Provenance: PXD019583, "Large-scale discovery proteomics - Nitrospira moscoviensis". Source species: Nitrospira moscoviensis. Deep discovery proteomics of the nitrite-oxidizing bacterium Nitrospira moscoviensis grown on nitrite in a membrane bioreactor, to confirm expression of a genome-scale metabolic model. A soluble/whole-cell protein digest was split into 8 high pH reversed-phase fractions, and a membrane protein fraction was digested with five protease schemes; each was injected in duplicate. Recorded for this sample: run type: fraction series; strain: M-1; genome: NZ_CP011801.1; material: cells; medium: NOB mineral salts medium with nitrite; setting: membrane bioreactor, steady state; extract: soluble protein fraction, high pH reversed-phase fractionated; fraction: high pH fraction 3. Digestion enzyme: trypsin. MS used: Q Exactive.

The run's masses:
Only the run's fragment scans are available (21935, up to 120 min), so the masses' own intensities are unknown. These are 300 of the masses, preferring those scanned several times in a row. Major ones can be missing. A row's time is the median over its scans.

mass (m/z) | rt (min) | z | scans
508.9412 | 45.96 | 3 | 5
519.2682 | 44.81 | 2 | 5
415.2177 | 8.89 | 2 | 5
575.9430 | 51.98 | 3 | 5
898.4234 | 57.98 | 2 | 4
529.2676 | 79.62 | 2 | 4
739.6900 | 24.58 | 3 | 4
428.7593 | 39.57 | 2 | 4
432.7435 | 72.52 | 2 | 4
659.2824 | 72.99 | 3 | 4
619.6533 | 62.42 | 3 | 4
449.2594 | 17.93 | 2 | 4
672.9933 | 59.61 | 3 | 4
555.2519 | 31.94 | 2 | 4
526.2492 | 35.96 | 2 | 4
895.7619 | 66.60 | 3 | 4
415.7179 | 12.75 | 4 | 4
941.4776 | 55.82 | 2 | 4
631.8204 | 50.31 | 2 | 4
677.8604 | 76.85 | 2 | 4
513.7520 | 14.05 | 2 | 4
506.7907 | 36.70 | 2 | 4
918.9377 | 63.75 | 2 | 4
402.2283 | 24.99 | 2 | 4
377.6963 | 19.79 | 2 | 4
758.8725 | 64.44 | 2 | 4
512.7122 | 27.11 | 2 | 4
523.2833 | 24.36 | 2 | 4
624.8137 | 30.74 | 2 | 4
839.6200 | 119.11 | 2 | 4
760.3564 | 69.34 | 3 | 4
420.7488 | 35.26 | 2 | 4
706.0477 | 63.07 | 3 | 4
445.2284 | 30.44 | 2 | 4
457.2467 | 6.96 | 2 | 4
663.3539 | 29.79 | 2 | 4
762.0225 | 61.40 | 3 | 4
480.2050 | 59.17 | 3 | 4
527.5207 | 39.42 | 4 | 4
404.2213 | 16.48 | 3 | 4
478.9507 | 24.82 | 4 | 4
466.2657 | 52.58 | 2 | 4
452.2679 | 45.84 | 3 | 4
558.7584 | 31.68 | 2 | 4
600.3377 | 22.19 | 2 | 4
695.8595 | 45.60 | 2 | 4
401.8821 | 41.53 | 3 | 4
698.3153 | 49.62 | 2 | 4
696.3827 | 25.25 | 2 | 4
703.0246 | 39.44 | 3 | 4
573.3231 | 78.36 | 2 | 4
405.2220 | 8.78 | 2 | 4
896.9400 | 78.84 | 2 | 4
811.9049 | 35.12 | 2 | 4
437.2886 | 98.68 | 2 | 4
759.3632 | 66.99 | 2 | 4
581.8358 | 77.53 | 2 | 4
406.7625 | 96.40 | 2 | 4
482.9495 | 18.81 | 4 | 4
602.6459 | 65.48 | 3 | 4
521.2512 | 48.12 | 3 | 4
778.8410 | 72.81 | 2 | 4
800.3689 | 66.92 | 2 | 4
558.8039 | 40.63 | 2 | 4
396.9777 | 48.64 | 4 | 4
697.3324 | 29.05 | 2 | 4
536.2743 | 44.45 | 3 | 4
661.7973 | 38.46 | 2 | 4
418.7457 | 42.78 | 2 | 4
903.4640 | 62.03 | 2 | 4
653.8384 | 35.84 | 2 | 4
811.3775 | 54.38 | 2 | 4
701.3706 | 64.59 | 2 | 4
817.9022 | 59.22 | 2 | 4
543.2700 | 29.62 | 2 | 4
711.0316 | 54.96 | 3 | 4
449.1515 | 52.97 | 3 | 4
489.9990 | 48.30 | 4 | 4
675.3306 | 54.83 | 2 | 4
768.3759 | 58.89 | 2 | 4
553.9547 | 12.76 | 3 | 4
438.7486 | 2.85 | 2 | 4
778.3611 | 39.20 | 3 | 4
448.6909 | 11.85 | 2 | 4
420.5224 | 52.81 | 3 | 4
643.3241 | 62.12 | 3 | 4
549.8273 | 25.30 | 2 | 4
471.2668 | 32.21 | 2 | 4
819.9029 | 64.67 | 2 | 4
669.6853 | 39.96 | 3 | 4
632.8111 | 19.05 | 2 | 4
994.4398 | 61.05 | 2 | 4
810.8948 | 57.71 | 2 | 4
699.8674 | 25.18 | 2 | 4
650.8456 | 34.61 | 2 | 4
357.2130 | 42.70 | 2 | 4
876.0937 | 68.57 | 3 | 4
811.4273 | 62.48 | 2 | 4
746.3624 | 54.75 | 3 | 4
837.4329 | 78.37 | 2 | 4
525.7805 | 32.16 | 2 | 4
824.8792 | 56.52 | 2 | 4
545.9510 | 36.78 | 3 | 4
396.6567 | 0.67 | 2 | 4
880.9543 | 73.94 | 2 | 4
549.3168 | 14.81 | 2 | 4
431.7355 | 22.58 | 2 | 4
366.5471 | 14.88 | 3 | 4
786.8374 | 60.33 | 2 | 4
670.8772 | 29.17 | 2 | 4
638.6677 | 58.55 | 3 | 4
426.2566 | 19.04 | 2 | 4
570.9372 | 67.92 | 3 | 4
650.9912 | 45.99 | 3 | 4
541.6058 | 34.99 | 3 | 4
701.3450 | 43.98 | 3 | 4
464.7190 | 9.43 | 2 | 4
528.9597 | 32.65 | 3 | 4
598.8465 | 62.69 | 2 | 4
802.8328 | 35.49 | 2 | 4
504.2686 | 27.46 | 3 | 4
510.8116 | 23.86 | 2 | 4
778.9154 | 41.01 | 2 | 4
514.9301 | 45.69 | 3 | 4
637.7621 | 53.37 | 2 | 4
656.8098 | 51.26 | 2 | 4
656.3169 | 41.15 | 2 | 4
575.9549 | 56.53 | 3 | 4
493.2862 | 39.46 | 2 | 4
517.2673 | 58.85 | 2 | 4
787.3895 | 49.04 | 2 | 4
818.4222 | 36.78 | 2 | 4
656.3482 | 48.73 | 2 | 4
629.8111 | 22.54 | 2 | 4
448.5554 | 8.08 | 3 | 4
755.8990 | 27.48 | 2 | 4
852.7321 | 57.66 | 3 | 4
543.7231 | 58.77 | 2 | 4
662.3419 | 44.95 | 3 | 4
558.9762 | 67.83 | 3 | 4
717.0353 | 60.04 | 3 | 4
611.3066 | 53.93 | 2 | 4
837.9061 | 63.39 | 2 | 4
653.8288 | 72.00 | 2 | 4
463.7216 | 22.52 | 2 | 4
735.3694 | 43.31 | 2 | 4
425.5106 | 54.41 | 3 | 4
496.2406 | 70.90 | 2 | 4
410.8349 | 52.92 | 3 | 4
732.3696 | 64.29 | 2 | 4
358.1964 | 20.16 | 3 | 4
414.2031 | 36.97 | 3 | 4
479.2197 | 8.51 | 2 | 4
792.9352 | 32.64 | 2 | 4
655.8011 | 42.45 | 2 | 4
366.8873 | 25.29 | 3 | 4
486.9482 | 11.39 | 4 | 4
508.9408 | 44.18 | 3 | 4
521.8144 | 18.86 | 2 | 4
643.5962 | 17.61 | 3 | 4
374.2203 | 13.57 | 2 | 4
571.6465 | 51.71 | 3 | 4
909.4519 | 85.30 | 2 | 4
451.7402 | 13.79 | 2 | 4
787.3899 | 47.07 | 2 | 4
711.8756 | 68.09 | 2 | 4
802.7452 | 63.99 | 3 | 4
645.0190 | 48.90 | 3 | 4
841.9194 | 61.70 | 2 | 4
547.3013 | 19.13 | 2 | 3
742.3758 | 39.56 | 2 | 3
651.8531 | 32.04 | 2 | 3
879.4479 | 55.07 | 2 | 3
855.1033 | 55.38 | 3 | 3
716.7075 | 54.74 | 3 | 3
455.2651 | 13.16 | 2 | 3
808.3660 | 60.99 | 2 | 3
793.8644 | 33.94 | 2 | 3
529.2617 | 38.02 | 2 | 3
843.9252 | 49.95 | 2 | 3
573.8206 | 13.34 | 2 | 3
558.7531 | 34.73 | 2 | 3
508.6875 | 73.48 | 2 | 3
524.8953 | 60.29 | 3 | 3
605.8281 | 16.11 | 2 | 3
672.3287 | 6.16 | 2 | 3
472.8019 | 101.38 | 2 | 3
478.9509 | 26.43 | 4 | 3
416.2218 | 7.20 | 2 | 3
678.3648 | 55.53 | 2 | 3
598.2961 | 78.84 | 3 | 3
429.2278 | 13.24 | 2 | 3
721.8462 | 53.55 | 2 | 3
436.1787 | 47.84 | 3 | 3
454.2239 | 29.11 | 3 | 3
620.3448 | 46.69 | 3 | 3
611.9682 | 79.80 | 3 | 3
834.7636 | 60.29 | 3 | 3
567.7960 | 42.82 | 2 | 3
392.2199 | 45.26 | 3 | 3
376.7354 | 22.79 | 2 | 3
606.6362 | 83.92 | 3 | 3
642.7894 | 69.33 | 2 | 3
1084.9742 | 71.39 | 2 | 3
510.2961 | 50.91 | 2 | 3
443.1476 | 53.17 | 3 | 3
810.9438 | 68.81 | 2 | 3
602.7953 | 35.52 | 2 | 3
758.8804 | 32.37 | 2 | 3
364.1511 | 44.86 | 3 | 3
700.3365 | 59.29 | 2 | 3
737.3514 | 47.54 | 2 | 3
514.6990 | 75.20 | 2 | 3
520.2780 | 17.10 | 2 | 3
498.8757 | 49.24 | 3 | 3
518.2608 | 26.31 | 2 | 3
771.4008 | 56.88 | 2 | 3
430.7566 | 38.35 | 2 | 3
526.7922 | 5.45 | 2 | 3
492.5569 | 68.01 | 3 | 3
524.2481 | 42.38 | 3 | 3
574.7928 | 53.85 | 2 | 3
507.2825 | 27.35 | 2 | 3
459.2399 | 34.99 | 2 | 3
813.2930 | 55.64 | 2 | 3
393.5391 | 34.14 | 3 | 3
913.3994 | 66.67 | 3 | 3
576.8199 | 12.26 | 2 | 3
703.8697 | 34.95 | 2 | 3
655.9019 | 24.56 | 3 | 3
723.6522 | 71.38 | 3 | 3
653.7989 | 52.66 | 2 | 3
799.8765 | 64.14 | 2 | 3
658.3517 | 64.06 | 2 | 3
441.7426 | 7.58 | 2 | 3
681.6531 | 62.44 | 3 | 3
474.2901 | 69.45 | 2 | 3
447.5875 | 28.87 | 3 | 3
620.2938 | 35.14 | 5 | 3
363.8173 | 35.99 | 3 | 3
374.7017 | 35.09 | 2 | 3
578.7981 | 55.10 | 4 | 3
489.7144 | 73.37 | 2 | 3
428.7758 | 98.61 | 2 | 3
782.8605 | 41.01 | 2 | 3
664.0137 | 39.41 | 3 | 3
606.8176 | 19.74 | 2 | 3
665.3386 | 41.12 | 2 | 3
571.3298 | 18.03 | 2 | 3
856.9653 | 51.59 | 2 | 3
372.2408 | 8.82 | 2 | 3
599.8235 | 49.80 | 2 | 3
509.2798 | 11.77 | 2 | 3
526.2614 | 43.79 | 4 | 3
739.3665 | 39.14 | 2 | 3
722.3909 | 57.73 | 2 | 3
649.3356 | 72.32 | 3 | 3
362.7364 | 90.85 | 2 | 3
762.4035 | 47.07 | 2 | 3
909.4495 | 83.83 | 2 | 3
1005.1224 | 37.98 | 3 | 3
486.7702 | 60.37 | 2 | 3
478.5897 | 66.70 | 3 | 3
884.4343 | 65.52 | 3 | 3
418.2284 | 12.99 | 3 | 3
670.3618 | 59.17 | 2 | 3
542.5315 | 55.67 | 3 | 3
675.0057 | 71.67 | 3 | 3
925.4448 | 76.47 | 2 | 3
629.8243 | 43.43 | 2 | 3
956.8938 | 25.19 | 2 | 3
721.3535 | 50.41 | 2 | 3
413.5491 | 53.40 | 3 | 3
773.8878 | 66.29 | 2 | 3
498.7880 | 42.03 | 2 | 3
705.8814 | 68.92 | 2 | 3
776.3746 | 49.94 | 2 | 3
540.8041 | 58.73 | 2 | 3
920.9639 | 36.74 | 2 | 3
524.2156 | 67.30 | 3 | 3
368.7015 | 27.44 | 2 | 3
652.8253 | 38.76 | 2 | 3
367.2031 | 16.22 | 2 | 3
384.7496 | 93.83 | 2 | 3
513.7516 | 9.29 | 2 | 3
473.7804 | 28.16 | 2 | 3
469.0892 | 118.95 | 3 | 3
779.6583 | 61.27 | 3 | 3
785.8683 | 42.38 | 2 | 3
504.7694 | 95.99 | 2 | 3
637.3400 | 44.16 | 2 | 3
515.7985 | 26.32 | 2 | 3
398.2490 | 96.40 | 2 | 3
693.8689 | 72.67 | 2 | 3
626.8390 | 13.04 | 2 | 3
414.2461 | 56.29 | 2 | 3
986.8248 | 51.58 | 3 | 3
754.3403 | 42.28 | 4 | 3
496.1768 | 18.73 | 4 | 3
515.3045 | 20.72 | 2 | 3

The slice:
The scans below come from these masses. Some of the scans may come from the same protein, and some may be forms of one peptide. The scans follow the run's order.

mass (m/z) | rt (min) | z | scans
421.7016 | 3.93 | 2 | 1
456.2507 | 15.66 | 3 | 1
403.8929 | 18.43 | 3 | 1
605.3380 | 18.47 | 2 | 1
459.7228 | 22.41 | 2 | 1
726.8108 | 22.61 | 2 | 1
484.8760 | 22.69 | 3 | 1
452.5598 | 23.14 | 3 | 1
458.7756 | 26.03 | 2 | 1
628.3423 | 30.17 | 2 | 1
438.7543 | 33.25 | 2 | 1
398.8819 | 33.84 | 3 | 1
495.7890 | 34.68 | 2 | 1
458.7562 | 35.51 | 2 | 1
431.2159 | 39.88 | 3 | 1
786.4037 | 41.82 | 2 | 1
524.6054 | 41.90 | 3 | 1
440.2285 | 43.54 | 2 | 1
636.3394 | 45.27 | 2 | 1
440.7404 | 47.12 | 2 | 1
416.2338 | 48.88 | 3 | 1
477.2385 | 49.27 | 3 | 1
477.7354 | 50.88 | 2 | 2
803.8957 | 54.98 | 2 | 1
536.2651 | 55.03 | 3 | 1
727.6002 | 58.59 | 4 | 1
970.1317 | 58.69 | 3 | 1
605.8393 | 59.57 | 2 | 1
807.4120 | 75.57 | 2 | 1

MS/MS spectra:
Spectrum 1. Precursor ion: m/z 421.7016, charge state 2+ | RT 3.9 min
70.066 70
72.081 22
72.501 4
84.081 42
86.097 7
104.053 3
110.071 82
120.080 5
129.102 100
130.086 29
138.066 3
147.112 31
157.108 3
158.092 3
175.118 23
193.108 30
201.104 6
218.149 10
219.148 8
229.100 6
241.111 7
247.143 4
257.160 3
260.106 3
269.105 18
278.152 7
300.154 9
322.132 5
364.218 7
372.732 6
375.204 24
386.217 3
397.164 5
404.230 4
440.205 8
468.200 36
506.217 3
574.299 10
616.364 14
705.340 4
Assignment: HMAGAPMK (prob. 99%)
Source protein: Uncharacterized protein (NITMOv2_3986, A0A0K2GHD6)
Explained peaks:
147.112,y1
278.152,y2
375.204,y3
574.299,y6
705.340,y7
269.105,b2
397.164,b4
468.200,b5
129.102,y1-H2O
130.086,y1-NH3
322.132,b3-H2O
241.111,a2
440.205,a5
201.104,int(PM-CO)
229.100,int(PM)
260.106,int(MAG)
70.066,imm P
84.081,imm K-NH3
104.053,imm M
110.071,imm H

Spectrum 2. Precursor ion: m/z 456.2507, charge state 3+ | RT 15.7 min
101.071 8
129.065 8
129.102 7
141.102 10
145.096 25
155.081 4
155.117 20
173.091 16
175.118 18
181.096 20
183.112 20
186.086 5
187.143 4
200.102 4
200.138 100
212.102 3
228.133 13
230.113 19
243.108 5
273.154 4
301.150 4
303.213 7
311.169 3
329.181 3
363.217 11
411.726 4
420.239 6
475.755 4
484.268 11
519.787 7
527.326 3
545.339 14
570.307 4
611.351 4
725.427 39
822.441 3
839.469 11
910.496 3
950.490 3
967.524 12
Assignment: unidentified

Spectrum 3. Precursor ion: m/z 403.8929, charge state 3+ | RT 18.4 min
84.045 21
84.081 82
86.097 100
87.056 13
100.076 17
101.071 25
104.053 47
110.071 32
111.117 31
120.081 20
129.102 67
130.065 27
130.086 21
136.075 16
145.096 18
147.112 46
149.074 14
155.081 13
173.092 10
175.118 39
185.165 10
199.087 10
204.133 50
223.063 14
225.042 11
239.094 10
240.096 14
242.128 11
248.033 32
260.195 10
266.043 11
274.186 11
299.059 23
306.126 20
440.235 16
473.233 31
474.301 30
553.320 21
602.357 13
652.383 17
Assignment: ATQASVVLQHR (prob. 99%)
Source protein: histidine kinase (NITMOv2_0515, A0A0K2G7L0)
Explained peaks:
175.118,y1
440.235,y3
553.320,y4
652.383,y5
173.092,b2
155.081,b2-H2O
145.096,a2
84.045,imm Q-NH3
86.097,imm L/I
101.071,imm Q
110.071,imm H

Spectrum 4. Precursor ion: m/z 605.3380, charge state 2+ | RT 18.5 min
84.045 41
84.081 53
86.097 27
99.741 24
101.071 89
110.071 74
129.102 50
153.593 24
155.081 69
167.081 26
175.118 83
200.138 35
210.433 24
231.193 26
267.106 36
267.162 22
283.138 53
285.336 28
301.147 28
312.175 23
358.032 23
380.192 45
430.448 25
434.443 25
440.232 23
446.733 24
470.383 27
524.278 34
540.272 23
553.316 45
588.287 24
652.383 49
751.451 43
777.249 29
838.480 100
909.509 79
Same neutral mass as scan 3, in a different charge state and at about the same time. Shared peaks include scan 3's y1, y3, y4 and y5.
Assignment: ATQASVVLQHR (prob. 99%)
Source protein: histidine kinase (NITMOv2_0515, A0A0K2G7L0)
Explained peaks:
175.118,y1
312.175,y2
440.232,y3
553.316,y4
652.383,y5
751.451,y6
838.480,y7
909.509,y8
301.147,b3
155.081,b2-H2O
283.138,b3-H2O
540.272,b6-H2O
84.045,imm Q-NH3
86.097,imm L/I
101.071,imm Q
110.071,imm H

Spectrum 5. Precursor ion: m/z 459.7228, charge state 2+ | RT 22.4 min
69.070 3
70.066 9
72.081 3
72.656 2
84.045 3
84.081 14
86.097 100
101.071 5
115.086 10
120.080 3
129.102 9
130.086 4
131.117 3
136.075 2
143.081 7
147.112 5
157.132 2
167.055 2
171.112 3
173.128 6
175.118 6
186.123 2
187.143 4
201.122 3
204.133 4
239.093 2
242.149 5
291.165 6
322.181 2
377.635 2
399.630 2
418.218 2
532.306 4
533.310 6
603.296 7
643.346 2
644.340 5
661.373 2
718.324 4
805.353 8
Assignment: ISDGQGWR (prob. 98%)
Source protein: Uncharacterized protein (NITMOv2_3986, A0A0K2GHD6)
Explained peaks:
175.118,y1
418.218,y3
603.296,y5
718.324,y6
805.353,y7
201.122,b2
173.128,a2
84.045,imm Q-NH3
86.097,imm L/I
101.071,imm Q

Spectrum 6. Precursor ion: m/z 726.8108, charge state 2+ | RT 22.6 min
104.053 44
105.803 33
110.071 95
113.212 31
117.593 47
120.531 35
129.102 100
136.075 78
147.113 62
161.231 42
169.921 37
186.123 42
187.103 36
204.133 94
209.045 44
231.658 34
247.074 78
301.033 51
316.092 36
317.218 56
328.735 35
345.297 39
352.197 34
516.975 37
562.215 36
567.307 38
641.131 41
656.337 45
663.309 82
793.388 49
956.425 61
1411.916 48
Assignment: MDSYYHSHDLGK (prob. 99%)
Source protein: 4-carboxymuconolactone decarboxylase (NITMOv2_0039, A0A0K2G6C1)
Explained peaks:
147.113,y1
204.133,y2
317.218,y3
656.337,y6
793.388,y7
247.074,b2
129.102,y1-H2O
186.123,y2-H2O
316.092,b3-H2O
104.053,imm M
110.071,imm H
136.075,imm Y

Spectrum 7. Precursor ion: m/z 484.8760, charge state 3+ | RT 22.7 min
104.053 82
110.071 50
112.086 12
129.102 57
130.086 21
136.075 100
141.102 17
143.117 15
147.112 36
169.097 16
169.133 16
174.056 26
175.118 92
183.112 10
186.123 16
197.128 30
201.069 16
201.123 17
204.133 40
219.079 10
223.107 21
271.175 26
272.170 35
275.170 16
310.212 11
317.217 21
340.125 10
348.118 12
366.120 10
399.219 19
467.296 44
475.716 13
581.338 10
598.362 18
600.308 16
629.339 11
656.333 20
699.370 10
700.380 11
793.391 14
Same neutral mass as scan 6, at another charge and at about the same time. Recurring here: that scan's y1, y2, y3, y6 and y7.
Assignment: MDSYYHSHDLGK (prob. 90%)
Source protein: 4-carboxymuconolactone decarboxylase (NITMOv2_0039, A0A0K2G6C1)
Explained peaks:
147.112,y1
204.133,y2
317.217,y3
656.333,y6
793.391,y7
129.102,y1-H2O
130.086,y1-NH3
186.123,y2-H2O
219.079,a2
340.125,int(SHD)
104.053,imm M
110.071,imm H
136.075,imm Y

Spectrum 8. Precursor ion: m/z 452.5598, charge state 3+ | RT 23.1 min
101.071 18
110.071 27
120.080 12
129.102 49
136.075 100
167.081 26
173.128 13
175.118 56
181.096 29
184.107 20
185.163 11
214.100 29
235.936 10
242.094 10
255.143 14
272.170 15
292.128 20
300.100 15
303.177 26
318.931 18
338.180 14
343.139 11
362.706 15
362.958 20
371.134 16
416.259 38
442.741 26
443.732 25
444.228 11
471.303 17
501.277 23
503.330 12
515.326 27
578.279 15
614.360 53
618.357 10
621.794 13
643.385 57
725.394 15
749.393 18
Assignment: LSGPDHMDSLKR (prob. 99%)
Source protein: Serine aminopeptidase S33 domain-containing protein (NITMOv2_4849, A0A0K2GKR5)
Explained peaks:
175.118,y1
503.330,y4
618.357,y5
749.393,y6
443.732,y7^2
578.279,y10^2
621.794,y11^2
173.128,a2
110.071,imm H

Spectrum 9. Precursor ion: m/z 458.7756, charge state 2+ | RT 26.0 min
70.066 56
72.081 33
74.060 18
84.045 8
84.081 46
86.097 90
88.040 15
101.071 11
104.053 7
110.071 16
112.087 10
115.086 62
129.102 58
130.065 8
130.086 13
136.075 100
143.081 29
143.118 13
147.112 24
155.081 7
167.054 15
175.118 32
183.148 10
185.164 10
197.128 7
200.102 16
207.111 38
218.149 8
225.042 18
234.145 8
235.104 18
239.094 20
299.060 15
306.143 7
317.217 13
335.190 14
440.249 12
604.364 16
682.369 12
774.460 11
Assignment: AAGLTSVVAK (prob. 99%)
Source protein: Putative TrmH family tRNA/rRNA methyltransferase YacO (yacO, A0A0K2GJM8)
Explained peaks:
147.112,y1
218.149,y2
317.217,y3
604.364,y6
143.081,b2
200.102,b3
129.102,y1-H2O
130.086,y1-NH3
115.086,a2
72.081,imm V
74.060,imm T
84.081,imm K-NH3
86.097,imm L/I

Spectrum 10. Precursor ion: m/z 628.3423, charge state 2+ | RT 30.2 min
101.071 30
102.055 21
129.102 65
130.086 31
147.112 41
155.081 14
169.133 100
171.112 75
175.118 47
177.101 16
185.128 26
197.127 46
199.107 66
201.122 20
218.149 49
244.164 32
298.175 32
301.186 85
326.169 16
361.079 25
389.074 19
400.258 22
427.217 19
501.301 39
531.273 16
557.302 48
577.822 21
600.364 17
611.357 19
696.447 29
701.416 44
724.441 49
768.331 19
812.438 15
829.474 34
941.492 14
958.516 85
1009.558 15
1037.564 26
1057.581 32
Assignment: TPVEQTVTVGPK (prob. 90%)
Source protein: Uncharacterized protein (NITMOv2_3986, A0A0K2GHD6)
Explained peaks:
147.112,y1
244.164,y2
301.186,y3
400.258,y4
501.301,y5
600.364,y6
701.416,y7
829.474,y8
958.516,y9
1057.581,y10
577.822,y11^2
199.107,b2
298.175,b3
427.217,b4
129.102,y1-H2O
130.086,y1-NH3
941.492,y9-NH3
171.112,a2
155.081,int(GP)
169.133,int(PV-CO)
197.127,int(PV)
201.122,int(TV)
326.169,int(PVE)
101.071,imm Q
102.055,imm E

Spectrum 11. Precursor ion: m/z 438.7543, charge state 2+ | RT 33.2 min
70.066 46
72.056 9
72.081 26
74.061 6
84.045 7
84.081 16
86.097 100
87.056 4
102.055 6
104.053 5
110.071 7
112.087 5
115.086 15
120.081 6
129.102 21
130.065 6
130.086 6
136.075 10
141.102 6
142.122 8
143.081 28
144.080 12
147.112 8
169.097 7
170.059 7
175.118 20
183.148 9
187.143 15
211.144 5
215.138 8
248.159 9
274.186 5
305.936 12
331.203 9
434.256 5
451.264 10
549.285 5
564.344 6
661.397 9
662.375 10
Assignment: LTLDSVTK (prob. 99%)
Source protein: Lipoprotein LPP20-like domain-containing protein (NITMOv2_3175, A0A0K2GFE9)
Explained peaks:
147.112,y1
248.159,y2
434.256,y4
549.285,y5
662.375,y6
215.138,b2
129.102,y1-H2O
130.086,y1-NH3
187.143,a2
72.081,imm V
74.061,imm T
84.081,imm K-NH3
86.097,imm L/I

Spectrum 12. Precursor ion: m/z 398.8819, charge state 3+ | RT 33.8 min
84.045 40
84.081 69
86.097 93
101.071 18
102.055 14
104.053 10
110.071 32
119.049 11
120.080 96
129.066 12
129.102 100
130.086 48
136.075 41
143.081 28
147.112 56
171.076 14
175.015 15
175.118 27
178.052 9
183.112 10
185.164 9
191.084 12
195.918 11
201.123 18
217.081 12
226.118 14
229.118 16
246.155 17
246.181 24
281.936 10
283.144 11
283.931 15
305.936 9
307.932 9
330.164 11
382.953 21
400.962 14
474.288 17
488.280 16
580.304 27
Assignment: TDKQFTDLVK (prob. 90%)
Source protein: Putative TrmH family tRNA/rRNA methyltransferase YacO (yacO, A0A0K2GJM8)
Explained peaks:
147.112,y1
246.181,y2
474.288,y4
217.081,b2
129.102,y1-H2O
130.086,y1-NH3
330.164,int(TDL)
84.045,imm Q-NH3
84.081,imm K-NH3
86.097,imm L/I
101.071,imm Q
120.080,imm F

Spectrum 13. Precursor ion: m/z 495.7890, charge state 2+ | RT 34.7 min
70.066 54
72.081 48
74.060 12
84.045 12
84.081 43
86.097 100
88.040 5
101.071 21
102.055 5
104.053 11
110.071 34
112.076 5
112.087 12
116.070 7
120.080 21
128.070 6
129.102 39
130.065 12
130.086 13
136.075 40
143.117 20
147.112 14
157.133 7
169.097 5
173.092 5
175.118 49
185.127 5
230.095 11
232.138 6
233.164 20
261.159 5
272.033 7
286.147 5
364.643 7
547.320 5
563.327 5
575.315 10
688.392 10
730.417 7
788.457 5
Assignment: no confident match

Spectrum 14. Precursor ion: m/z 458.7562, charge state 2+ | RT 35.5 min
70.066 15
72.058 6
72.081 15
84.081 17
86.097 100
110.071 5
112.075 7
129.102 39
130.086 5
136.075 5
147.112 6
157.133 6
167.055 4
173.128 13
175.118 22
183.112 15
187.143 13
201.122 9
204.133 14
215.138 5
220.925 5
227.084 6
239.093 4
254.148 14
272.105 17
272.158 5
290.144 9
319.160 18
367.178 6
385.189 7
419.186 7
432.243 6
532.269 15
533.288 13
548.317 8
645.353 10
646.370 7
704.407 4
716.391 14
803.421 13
Assignment: LSALLEDR (prob. 99%)
Source protein: histidine kinase (NITMOv2_0515, A0A0K2G7L0)
Explained peaks:
175.118,y1
290.144,y2
419.186,y3
532.269,y4
645.353,y5
716.391,y6
803.421,y7
201.122,b2
272.158,b3
183.112,b2-H2O
254.148,b3-H2O
173.128,a2
86.097,imm L/I

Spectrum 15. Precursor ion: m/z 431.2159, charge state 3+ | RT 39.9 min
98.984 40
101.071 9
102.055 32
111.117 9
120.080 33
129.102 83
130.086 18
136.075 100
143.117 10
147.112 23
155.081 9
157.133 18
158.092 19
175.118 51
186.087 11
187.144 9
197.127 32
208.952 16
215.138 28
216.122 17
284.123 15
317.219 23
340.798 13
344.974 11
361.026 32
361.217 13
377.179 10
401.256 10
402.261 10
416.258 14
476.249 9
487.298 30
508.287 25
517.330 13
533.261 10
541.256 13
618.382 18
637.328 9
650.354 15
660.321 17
Assignment: NAAADQAYAAVAR (prob. 90%)
Source protein: Lipoprotein LPP20-like domain-containing protein (NITMOv2_3175, A0A0K2GFE9)
Explained peaks:
175.118,y1
416.258,y4
487.298,y5
650.354,y6
186.087,b2
158.092,a2
377.179,int(AYAA)
101.071,imm Q
136.075,imm Y

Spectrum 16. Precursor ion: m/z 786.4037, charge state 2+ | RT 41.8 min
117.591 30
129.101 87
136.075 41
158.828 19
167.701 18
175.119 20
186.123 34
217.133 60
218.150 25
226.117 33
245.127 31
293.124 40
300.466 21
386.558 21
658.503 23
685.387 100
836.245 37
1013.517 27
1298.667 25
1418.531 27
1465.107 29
Assignment: GKPFEDGGVPQIEAK (prob. 90%)
Source protein: Uncharacterized protein (NITMOv2_3986, A0A0K2GHD6)
Explained peaks:
218.150,y2
685.387,y6
1013.517,y10
186.123,b2
129.101,y1-H2O

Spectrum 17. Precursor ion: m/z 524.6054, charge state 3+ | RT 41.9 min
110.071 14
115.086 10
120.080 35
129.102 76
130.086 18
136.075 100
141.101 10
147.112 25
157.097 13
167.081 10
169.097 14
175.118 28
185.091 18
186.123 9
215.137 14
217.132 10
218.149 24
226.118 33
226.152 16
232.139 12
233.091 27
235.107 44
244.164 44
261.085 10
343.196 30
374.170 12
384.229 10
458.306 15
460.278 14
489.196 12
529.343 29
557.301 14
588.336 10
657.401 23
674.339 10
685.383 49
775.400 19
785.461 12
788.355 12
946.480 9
The same neutral mass as scan 16, in a different charge state and at about the same time. Recurring here: scan 16's b2, y2 and y6.
Assignment: GKPFEDGGVPQIEAK (prob. 99%)
Source protein: Uncharacterized protein (NITMOv2_3986, A0A0K2GHD6)
Explained peaks:
147.112,y1
218.149,y2
460.278,y4
588.336,y5
685.383,y6
343.196,y6^2
186.123,b2
788.355,b8
129.102,y1-H2O
130.086,y1-NH3
169.097,b2-NH3
374.170,int(PFE)
489.196,int(PFED)
120.080,imm F
Looks chimeric with: DFQQAALVR [z=2] - y1 175.118, y4 458.306, y5 529.343, y6 657.401, y7 785.461

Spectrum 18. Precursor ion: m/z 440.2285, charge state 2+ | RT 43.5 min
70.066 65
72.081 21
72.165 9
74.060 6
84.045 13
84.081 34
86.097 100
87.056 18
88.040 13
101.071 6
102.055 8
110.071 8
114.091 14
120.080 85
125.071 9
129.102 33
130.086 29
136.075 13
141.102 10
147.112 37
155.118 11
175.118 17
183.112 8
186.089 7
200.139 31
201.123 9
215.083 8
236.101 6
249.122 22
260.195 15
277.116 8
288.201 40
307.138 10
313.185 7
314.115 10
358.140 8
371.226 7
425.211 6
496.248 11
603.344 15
Assignment: FESLDLR (prob. 80%)
Source protein: Replicative DNA helicase (dnaC, A0A0K2GGT0), if the peptide is right
Explained peaks:
175.118,y1
288.201,y2
603.344,y5
277.116,b2
249.122,a2
84.045,imm E-H2O
86.097,imm L/I
88.040,imm D
102.055,imm E
120.080,imm F

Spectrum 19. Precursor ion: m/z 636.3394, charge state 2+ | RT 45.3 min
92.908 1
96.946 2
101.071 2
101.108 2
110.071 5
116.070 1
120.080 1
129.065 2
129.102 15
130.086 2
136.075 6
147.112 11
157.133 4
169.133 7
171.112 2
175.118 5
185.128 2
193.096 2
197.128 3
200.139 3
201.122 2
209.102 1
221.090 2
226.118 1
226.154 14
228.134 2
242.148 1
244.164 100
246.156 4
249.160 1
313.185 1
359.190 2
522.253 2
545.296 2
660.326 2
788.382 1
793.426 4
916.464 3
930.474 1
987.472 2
Assignment: LGLAQQDLADAR selected as M+1 (prob. 90%)
Source protein: Putative peroxidase-related enzyme (NITMOv2_4243, A0A0K2GI60)
Explained peaks:
175.118,y1
246.156,y2
545.296,y5
660.326,y6
788.382,y7
987.472,y9
171.112,b2
101.071,imm Q

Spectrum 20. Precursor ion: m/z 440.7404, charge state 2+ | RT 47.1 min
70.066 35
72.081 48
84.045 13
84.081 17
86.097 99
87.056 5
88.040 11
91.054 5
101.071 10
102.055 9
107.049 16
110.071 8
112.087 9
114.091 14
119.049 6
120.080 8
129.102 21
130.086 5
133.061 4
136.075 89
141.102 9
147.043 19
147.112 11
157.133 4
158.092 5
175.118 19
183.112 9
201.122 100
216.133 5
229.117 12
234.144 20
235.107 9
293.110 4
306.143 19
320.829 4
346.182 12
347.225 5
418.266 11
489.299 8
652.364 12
Assignment: DLYAALSK (prob. 99%)
Source protein: Lon protease (lon, A0A0K2GCP9)
Explained peaks:
147.112,y1
234.144,y2
347.225,y3
418.266,y4
489.299,y5
652.364,y6
229.117,b2
129.102,y1-H2O
130.086,y1-NH3
216.133,y2-H2O
88.040,a1
201.122,a2
235.107,int(YA)
306.143,int(YAA)
84.081,imm K-NH3
86.097,imm L/I
136.075,imm Y

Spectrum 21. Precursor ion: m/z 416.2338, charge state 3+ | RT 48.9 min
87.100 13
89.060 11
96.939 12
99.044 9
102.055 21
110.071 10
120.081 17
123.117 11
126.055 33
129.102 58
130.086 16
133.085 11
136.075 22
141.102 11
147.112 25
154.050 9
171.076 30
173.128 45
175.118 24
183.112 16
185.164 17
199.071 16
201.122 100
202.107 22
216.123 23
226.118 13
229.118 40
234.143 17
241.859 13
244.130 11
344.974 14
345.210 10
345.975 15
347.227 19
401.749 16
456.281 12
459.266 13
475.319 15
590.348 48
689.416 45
Assignment: ESLDLVDKLSK (prob. 99%)
Source protein: Replicative DNA helicase (dnaC, A0A0K2GGT0)
Explained peaks:
147.112,y1
234.143,y2
347.227,y3
475.319,y4
590.348,y5
689.416,y6
345.210,y6^2
401.749,y7^2
459.266,y8^2
129.102,y1-H2O
130.086,y1-NH3
199.071,b2-H2O
102.055,a1
456.281,int(LVDK)

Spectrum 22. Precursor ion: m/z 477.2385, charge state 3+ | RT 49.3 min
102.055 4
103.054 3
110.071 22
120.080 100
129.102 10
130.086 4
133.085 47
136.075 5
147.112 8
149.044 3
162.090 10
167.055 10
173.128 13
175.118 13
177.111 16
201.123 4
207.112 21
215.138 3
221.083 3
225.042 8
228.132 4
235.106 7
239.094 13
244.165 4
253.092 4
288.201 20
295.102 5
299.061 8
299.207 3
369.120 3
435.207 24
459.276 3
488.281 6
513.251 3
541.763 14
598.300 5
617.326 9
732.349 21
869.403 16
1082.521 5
Assignment: FSLGGVHDEAELR (prob. 99%)
Source protein: Lon protease (lon, A0A0K2GCP9)
Explained peaks:
175.118,y1
288.201,y2
488.281,y4
617.326,y5
732.349,y6
869.403,y7
435.207,y7^2
513.251,y9^2
1082.521,y10
541.763,y10^2
598.300,y11^2
235.106,b2
207.112,a2
173.128,int(SL-CO)
201.123,int(SL)
228.132,int(LGG)
253.092,int(HD)
102.055,imm E
110.071,imm H
120.080,imm F

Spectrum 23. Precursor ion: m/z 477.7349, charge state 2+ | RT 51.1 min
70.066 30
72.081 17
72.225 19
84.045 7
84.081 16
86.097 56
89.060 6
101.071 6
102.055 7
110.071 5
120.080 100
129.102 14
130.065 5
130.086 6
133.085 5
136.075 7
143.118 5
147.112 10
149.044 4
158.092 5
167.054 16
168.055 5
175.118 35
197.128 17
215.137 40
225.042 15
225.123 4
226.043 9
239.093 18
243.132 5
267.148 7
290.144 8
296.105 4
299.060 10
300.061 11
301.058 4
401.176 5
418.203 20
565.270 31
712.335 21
Assignment: ELFFQDR (prob. 99%)
Source protein: Replicative DNA helicase (dnaC, A0A0K2GGT0)
Explained peaks:
175.118,y1
290.144,y2
418.203,y3
565.270,y4
712.335,y5
243.132,b2
158.092,y1-NH3
401.176,y3-NH3
225.123,b2-H2O
102.055,a1
215.137,a2
84.045,imm E-H2O
86.097,imm L/I
101.071,imm Q
120.080,imm F

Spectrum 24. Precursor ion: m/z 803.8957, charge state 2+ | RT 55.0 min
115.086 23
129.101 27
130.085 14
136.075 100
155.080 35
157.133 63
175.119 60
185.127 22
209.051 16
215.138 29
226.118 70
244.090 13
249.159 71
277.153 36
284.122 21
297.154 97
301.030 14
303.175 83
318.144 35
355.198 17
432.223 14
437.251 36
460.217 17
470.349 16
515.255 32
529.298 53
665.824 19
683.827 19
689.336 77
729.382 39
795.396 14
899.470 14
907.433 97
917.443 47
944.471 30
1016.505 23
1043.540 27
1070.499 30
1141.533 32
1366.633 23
Assignment: LYANEVLDHDYVR (prob. 99%)
Source protein: Uncharacterized protein (NITMOv2_3986, A0A0K2GHD6)
Explained peaks:
175.119,y1
437.251,y3
689.336,y5
917.443,y7
1016.505,y8
665.824,y11^2
277.153,b2
249.159,a2
795.396,prec-NH3^2
136.075,imm Y

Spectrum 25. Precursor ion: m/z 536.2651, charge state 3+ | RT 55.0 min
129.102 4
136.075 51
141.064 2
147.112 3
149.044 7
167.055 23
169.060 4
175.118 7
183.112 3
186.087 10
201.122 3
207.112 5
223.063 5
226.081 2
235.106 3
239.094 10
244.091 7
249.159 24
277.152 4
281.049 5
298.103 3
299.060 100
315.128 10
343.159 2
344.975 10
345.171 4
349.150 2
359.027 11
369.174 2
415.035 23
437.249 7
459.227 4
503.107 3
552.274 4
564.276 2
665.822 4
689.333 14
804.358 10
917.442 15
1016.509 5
The same neutral mass as scan 24, in a different charge state and at about the same time. The peaks in common include scan 24's b2, y1, y3, y5, y7, y8 and y11^2.
Assignment: LYANEVLDHDYVR (prob. 99%)
Source protein: Uncharacterized protein (NITMOv2_3986, A0A0K2GHD6)
Explained peaks:
175.118,y1
437.249,y3
552.274,y4
689.333,y5
345.171,y5^2
804.358,y6
917.442,y7
459.227,y7^2
1016.509,y8
665.822,y11^2
277.152,b2
564.276,y9-H2O^2
249.159,a2
315.128,int(ANE)
343.159,int(NEV)
349.150,int(YAN)
136.075,imm Y

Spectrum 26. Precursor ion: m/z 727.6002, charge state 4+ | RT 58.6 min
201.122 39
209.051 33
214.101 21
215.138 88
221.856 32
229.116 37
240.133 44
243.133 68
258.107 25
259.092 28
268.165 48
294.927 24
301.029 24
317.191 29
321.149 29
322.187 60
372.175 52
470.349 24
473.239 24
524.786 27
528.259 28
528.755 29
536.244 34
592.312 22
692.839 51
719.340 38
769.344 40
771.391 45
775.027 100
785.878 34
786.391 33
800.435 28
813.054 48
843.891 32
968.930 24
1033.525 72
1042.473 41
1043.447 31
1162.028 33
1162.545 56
Assignment: IEEVLPAAFNHDADSDRPEPVAASAER selected as M+1 (prob. 90%)
Source protein: Lon protease (lon, A0A0K2GCP9)
Explained peaks:
800.435,y8
692.839,y13^2
785.878,y15^2
968.930,y18^2
1042.473,y19^2
1162.028,y22^2
775.027,y22^3
243.133,b2
372.175,b3
215.138,a2
240.133,int(PAA)
268.165,int(PVA)

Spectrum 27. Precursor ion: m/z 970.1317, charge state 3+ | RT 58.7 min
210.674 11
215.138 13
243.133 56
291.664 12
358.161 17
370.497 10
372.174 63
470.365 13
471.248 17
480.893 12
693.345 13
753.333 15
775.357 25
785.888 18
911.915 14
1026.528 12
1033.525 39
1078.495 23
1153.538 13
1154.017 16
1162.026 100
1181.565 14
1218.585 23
Assignment: IEEVLPAAFNHDADSDRPEPVAASAER selected as M+2 (prob. 90%)
Source protein: Lon protease (lon, A0A0K2GCP9)
Explained peaks:
1026.528,y10
785.888,y15^2
911.915,y17^2
1162.026,y22^2
1218.585,y23^2
243.133,b2
372.174,b3
471.248,b4
1153.538,y22-NH3^2
215.138,a2
358.161,int(EEV)

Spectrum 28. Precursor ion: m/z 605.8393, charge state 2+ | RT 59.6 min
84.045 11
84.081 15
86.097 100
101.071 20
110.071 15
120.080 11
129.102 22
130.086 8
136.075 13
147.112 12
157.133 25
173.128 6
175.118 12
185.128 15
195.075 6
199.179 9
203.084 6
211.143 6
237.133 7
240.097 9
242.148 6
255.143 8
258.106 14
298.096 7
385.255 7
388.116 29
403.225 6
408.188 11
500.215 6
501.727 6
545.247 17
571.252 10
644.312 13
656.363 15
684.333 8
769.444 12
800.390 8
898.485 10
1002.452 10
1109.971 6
Assignment: AIQELAAELPR (prob. 99%)
Source protein: Lon protease (lon, A0A0K2GCP9)
Explained peaks:
175.118,y1
385.255,y3
656.363,y6
769.444,y7
898.485,y8
185.128,b2
255.143,y2-NH3
157.133,a2
84.045,imm E-H2O
86.097,imm L/I
101.071,imm Q

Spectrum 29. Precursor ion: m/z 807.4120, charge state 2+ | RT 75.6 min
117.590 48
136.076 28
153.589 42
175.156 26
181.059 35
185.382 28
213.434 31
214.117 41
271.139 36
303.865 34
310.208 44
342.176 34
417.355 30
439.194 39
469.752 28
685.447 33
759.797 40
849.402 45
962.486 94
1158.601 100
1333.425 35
Assignment: AGVNNPVLMLDEVDK (prob. 90%)
Source protein: Lon protease (lon, A0A0K2GCP9)
Explained peaks:
849.402,y7
962.486,y8
1158.601,y10
342.176,b4
439.194,b5-NH3
271.139,int(GVN)

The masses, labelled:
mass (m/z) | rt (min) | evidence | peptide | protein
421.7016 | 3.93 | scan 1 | HMAGAPMK | Uncharacterized protein (A0A0K2GHD6)
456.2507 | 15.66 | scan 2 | unknown | -
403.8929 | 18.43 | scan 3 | ATQASVVLQHR | histidine kinase (A0A0K2G7L0)
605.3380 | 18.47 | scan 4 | ATQASVVLQHR | histidine kinase (A0A0K2G7L0)
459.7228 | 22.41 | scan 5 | ISDGQGWR | Uncharacterized protein (A0A0K2GHD6)
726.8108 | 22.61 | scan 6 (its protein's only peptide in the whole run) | MDSYYHSHDLGK | 4-carboxymuconolactone decarboxylase (A0A0K2G6C1) (rests on one peptide)
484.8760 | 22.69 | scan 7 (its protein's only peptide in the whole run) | MDSYYHSHDLGK | 4-carboxymuconolactone decarboxylase (A0A0K2G6C1) (rests on one peptide)
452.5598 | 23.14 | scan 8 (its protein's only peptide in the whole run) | LSGPDHMDSLKR | Serine aminopeptidase S33 domain-containing protein (A0A0K2GKR5) (rests on one peptide)
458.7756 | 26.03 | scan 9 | AAGLTSVVAK | yacO
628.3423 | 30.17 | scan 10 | TPVEQTVTVGPK | Uncharacterized protein (A0A0K2GHD6)
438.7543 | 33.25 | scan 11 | LTLDSVTK | Lipoprotein LPP20-like domain-containing protein (A0A0K2GFE9)
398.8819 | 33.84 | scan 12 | TDKQFTDLVK | yacO
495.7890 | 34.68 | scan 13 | unknown | -
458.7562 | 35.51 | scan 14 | LSALLEDR | histidine kinase (A0A0K2G7L0)
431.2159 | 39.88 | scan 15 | NAAADQAYAAVAR | Lipoprotein LPP20-like domain-containing protein (A0A0K2GFE9)
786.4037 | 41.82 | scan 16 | GKPFEDGGVPQIEAK | Uncharacterized protein (A0A0K2GHD6)
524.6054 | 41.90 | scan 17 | GKPFEDGGVPQIEAK | Uncharacterized protein (A0A0K2GHD6)
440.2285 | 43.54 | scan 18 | FESLDLR (uncertain) | dnaC, if the peptide is right
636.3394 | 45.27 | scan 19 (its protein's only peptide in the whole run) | LGLAQQDLADAR selected as M+1 | Putative peroxidase-related enzyme (A0A0K2GI60) (rests on one peptide)
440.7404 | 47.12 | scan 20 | DLYAALSK | lon
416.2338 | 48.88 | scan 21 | ESLDLVDKLSK | dnaC
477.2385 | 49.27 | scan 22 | FSLGGVHDEAELR | lon
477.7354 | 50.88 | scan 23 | ELFFQDR | dnaC
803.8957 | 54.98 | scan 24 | LYANEVLDHDYVR | Uncharacterized protein (A0A0K2GHD6)
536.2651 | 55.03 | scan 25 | LYANEVLDHDYVR | Uncharacterized protein (A0A0K2GHD6)
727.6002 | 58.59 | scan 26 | IEEVLPAAFNHDADSDRPEPVAASAER selected as M+1 | lon
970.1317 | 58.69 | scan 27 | IEEVLPAAFNHDADSDRPEPVAASAER selected as M+2 | lon
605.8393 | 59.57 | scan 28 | AIQELAAELPR | lon
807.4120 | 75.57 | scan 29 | AGVNNPVLMLDEVDK | lon

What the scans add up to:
- Scans 1, 5, 10, 16, 17, 24 and 25: 5 peptides of Uncharacterized protein (NITMOv2_3986, A0A0K2GHD6). These scans cover residues 63-70, 96-110, 179-186, 250-261 and 277-289 of its 309 residues.
- Scans 3, 4 and 14: 2 peptides of histidine kinase (NITMOv2_0515, A0A0K2G7L0). These scans cover residues 64-71 and 199-209 of its 275 residues.
- Scans 9 and 12: 2 peptides of Putative TrmH family tRNA/rRNA methyltransferase YacO (yacO, A0A0K2GJM8). These scans cover residues 38-47 and 138-147 of its 256 residues.
- Scans 11 and 15: 2 peptides of Lipoprotein LPP20-like domain-containing protein (NITMOv2_3175, A0A0K2GFE9). These scans cover residues 59-71 and 102-109 of its 376 residues.
- Scans 20, 22, 26, 27, 28 and 29: 5 peptides of Lon protease (lon, A0A0K2GCP9). These scans cover residues 133-143, 196-203, 381-393, 414-428 and 768-794 of its 794 residues.
- Scans 21 and 23: 2 peptides of Replicative DNA helicase (dnaC, A0A0K2GGT0). These scans cover residues 189-199 and 448-454 of its 466 residues. Scan 18 may belong here too.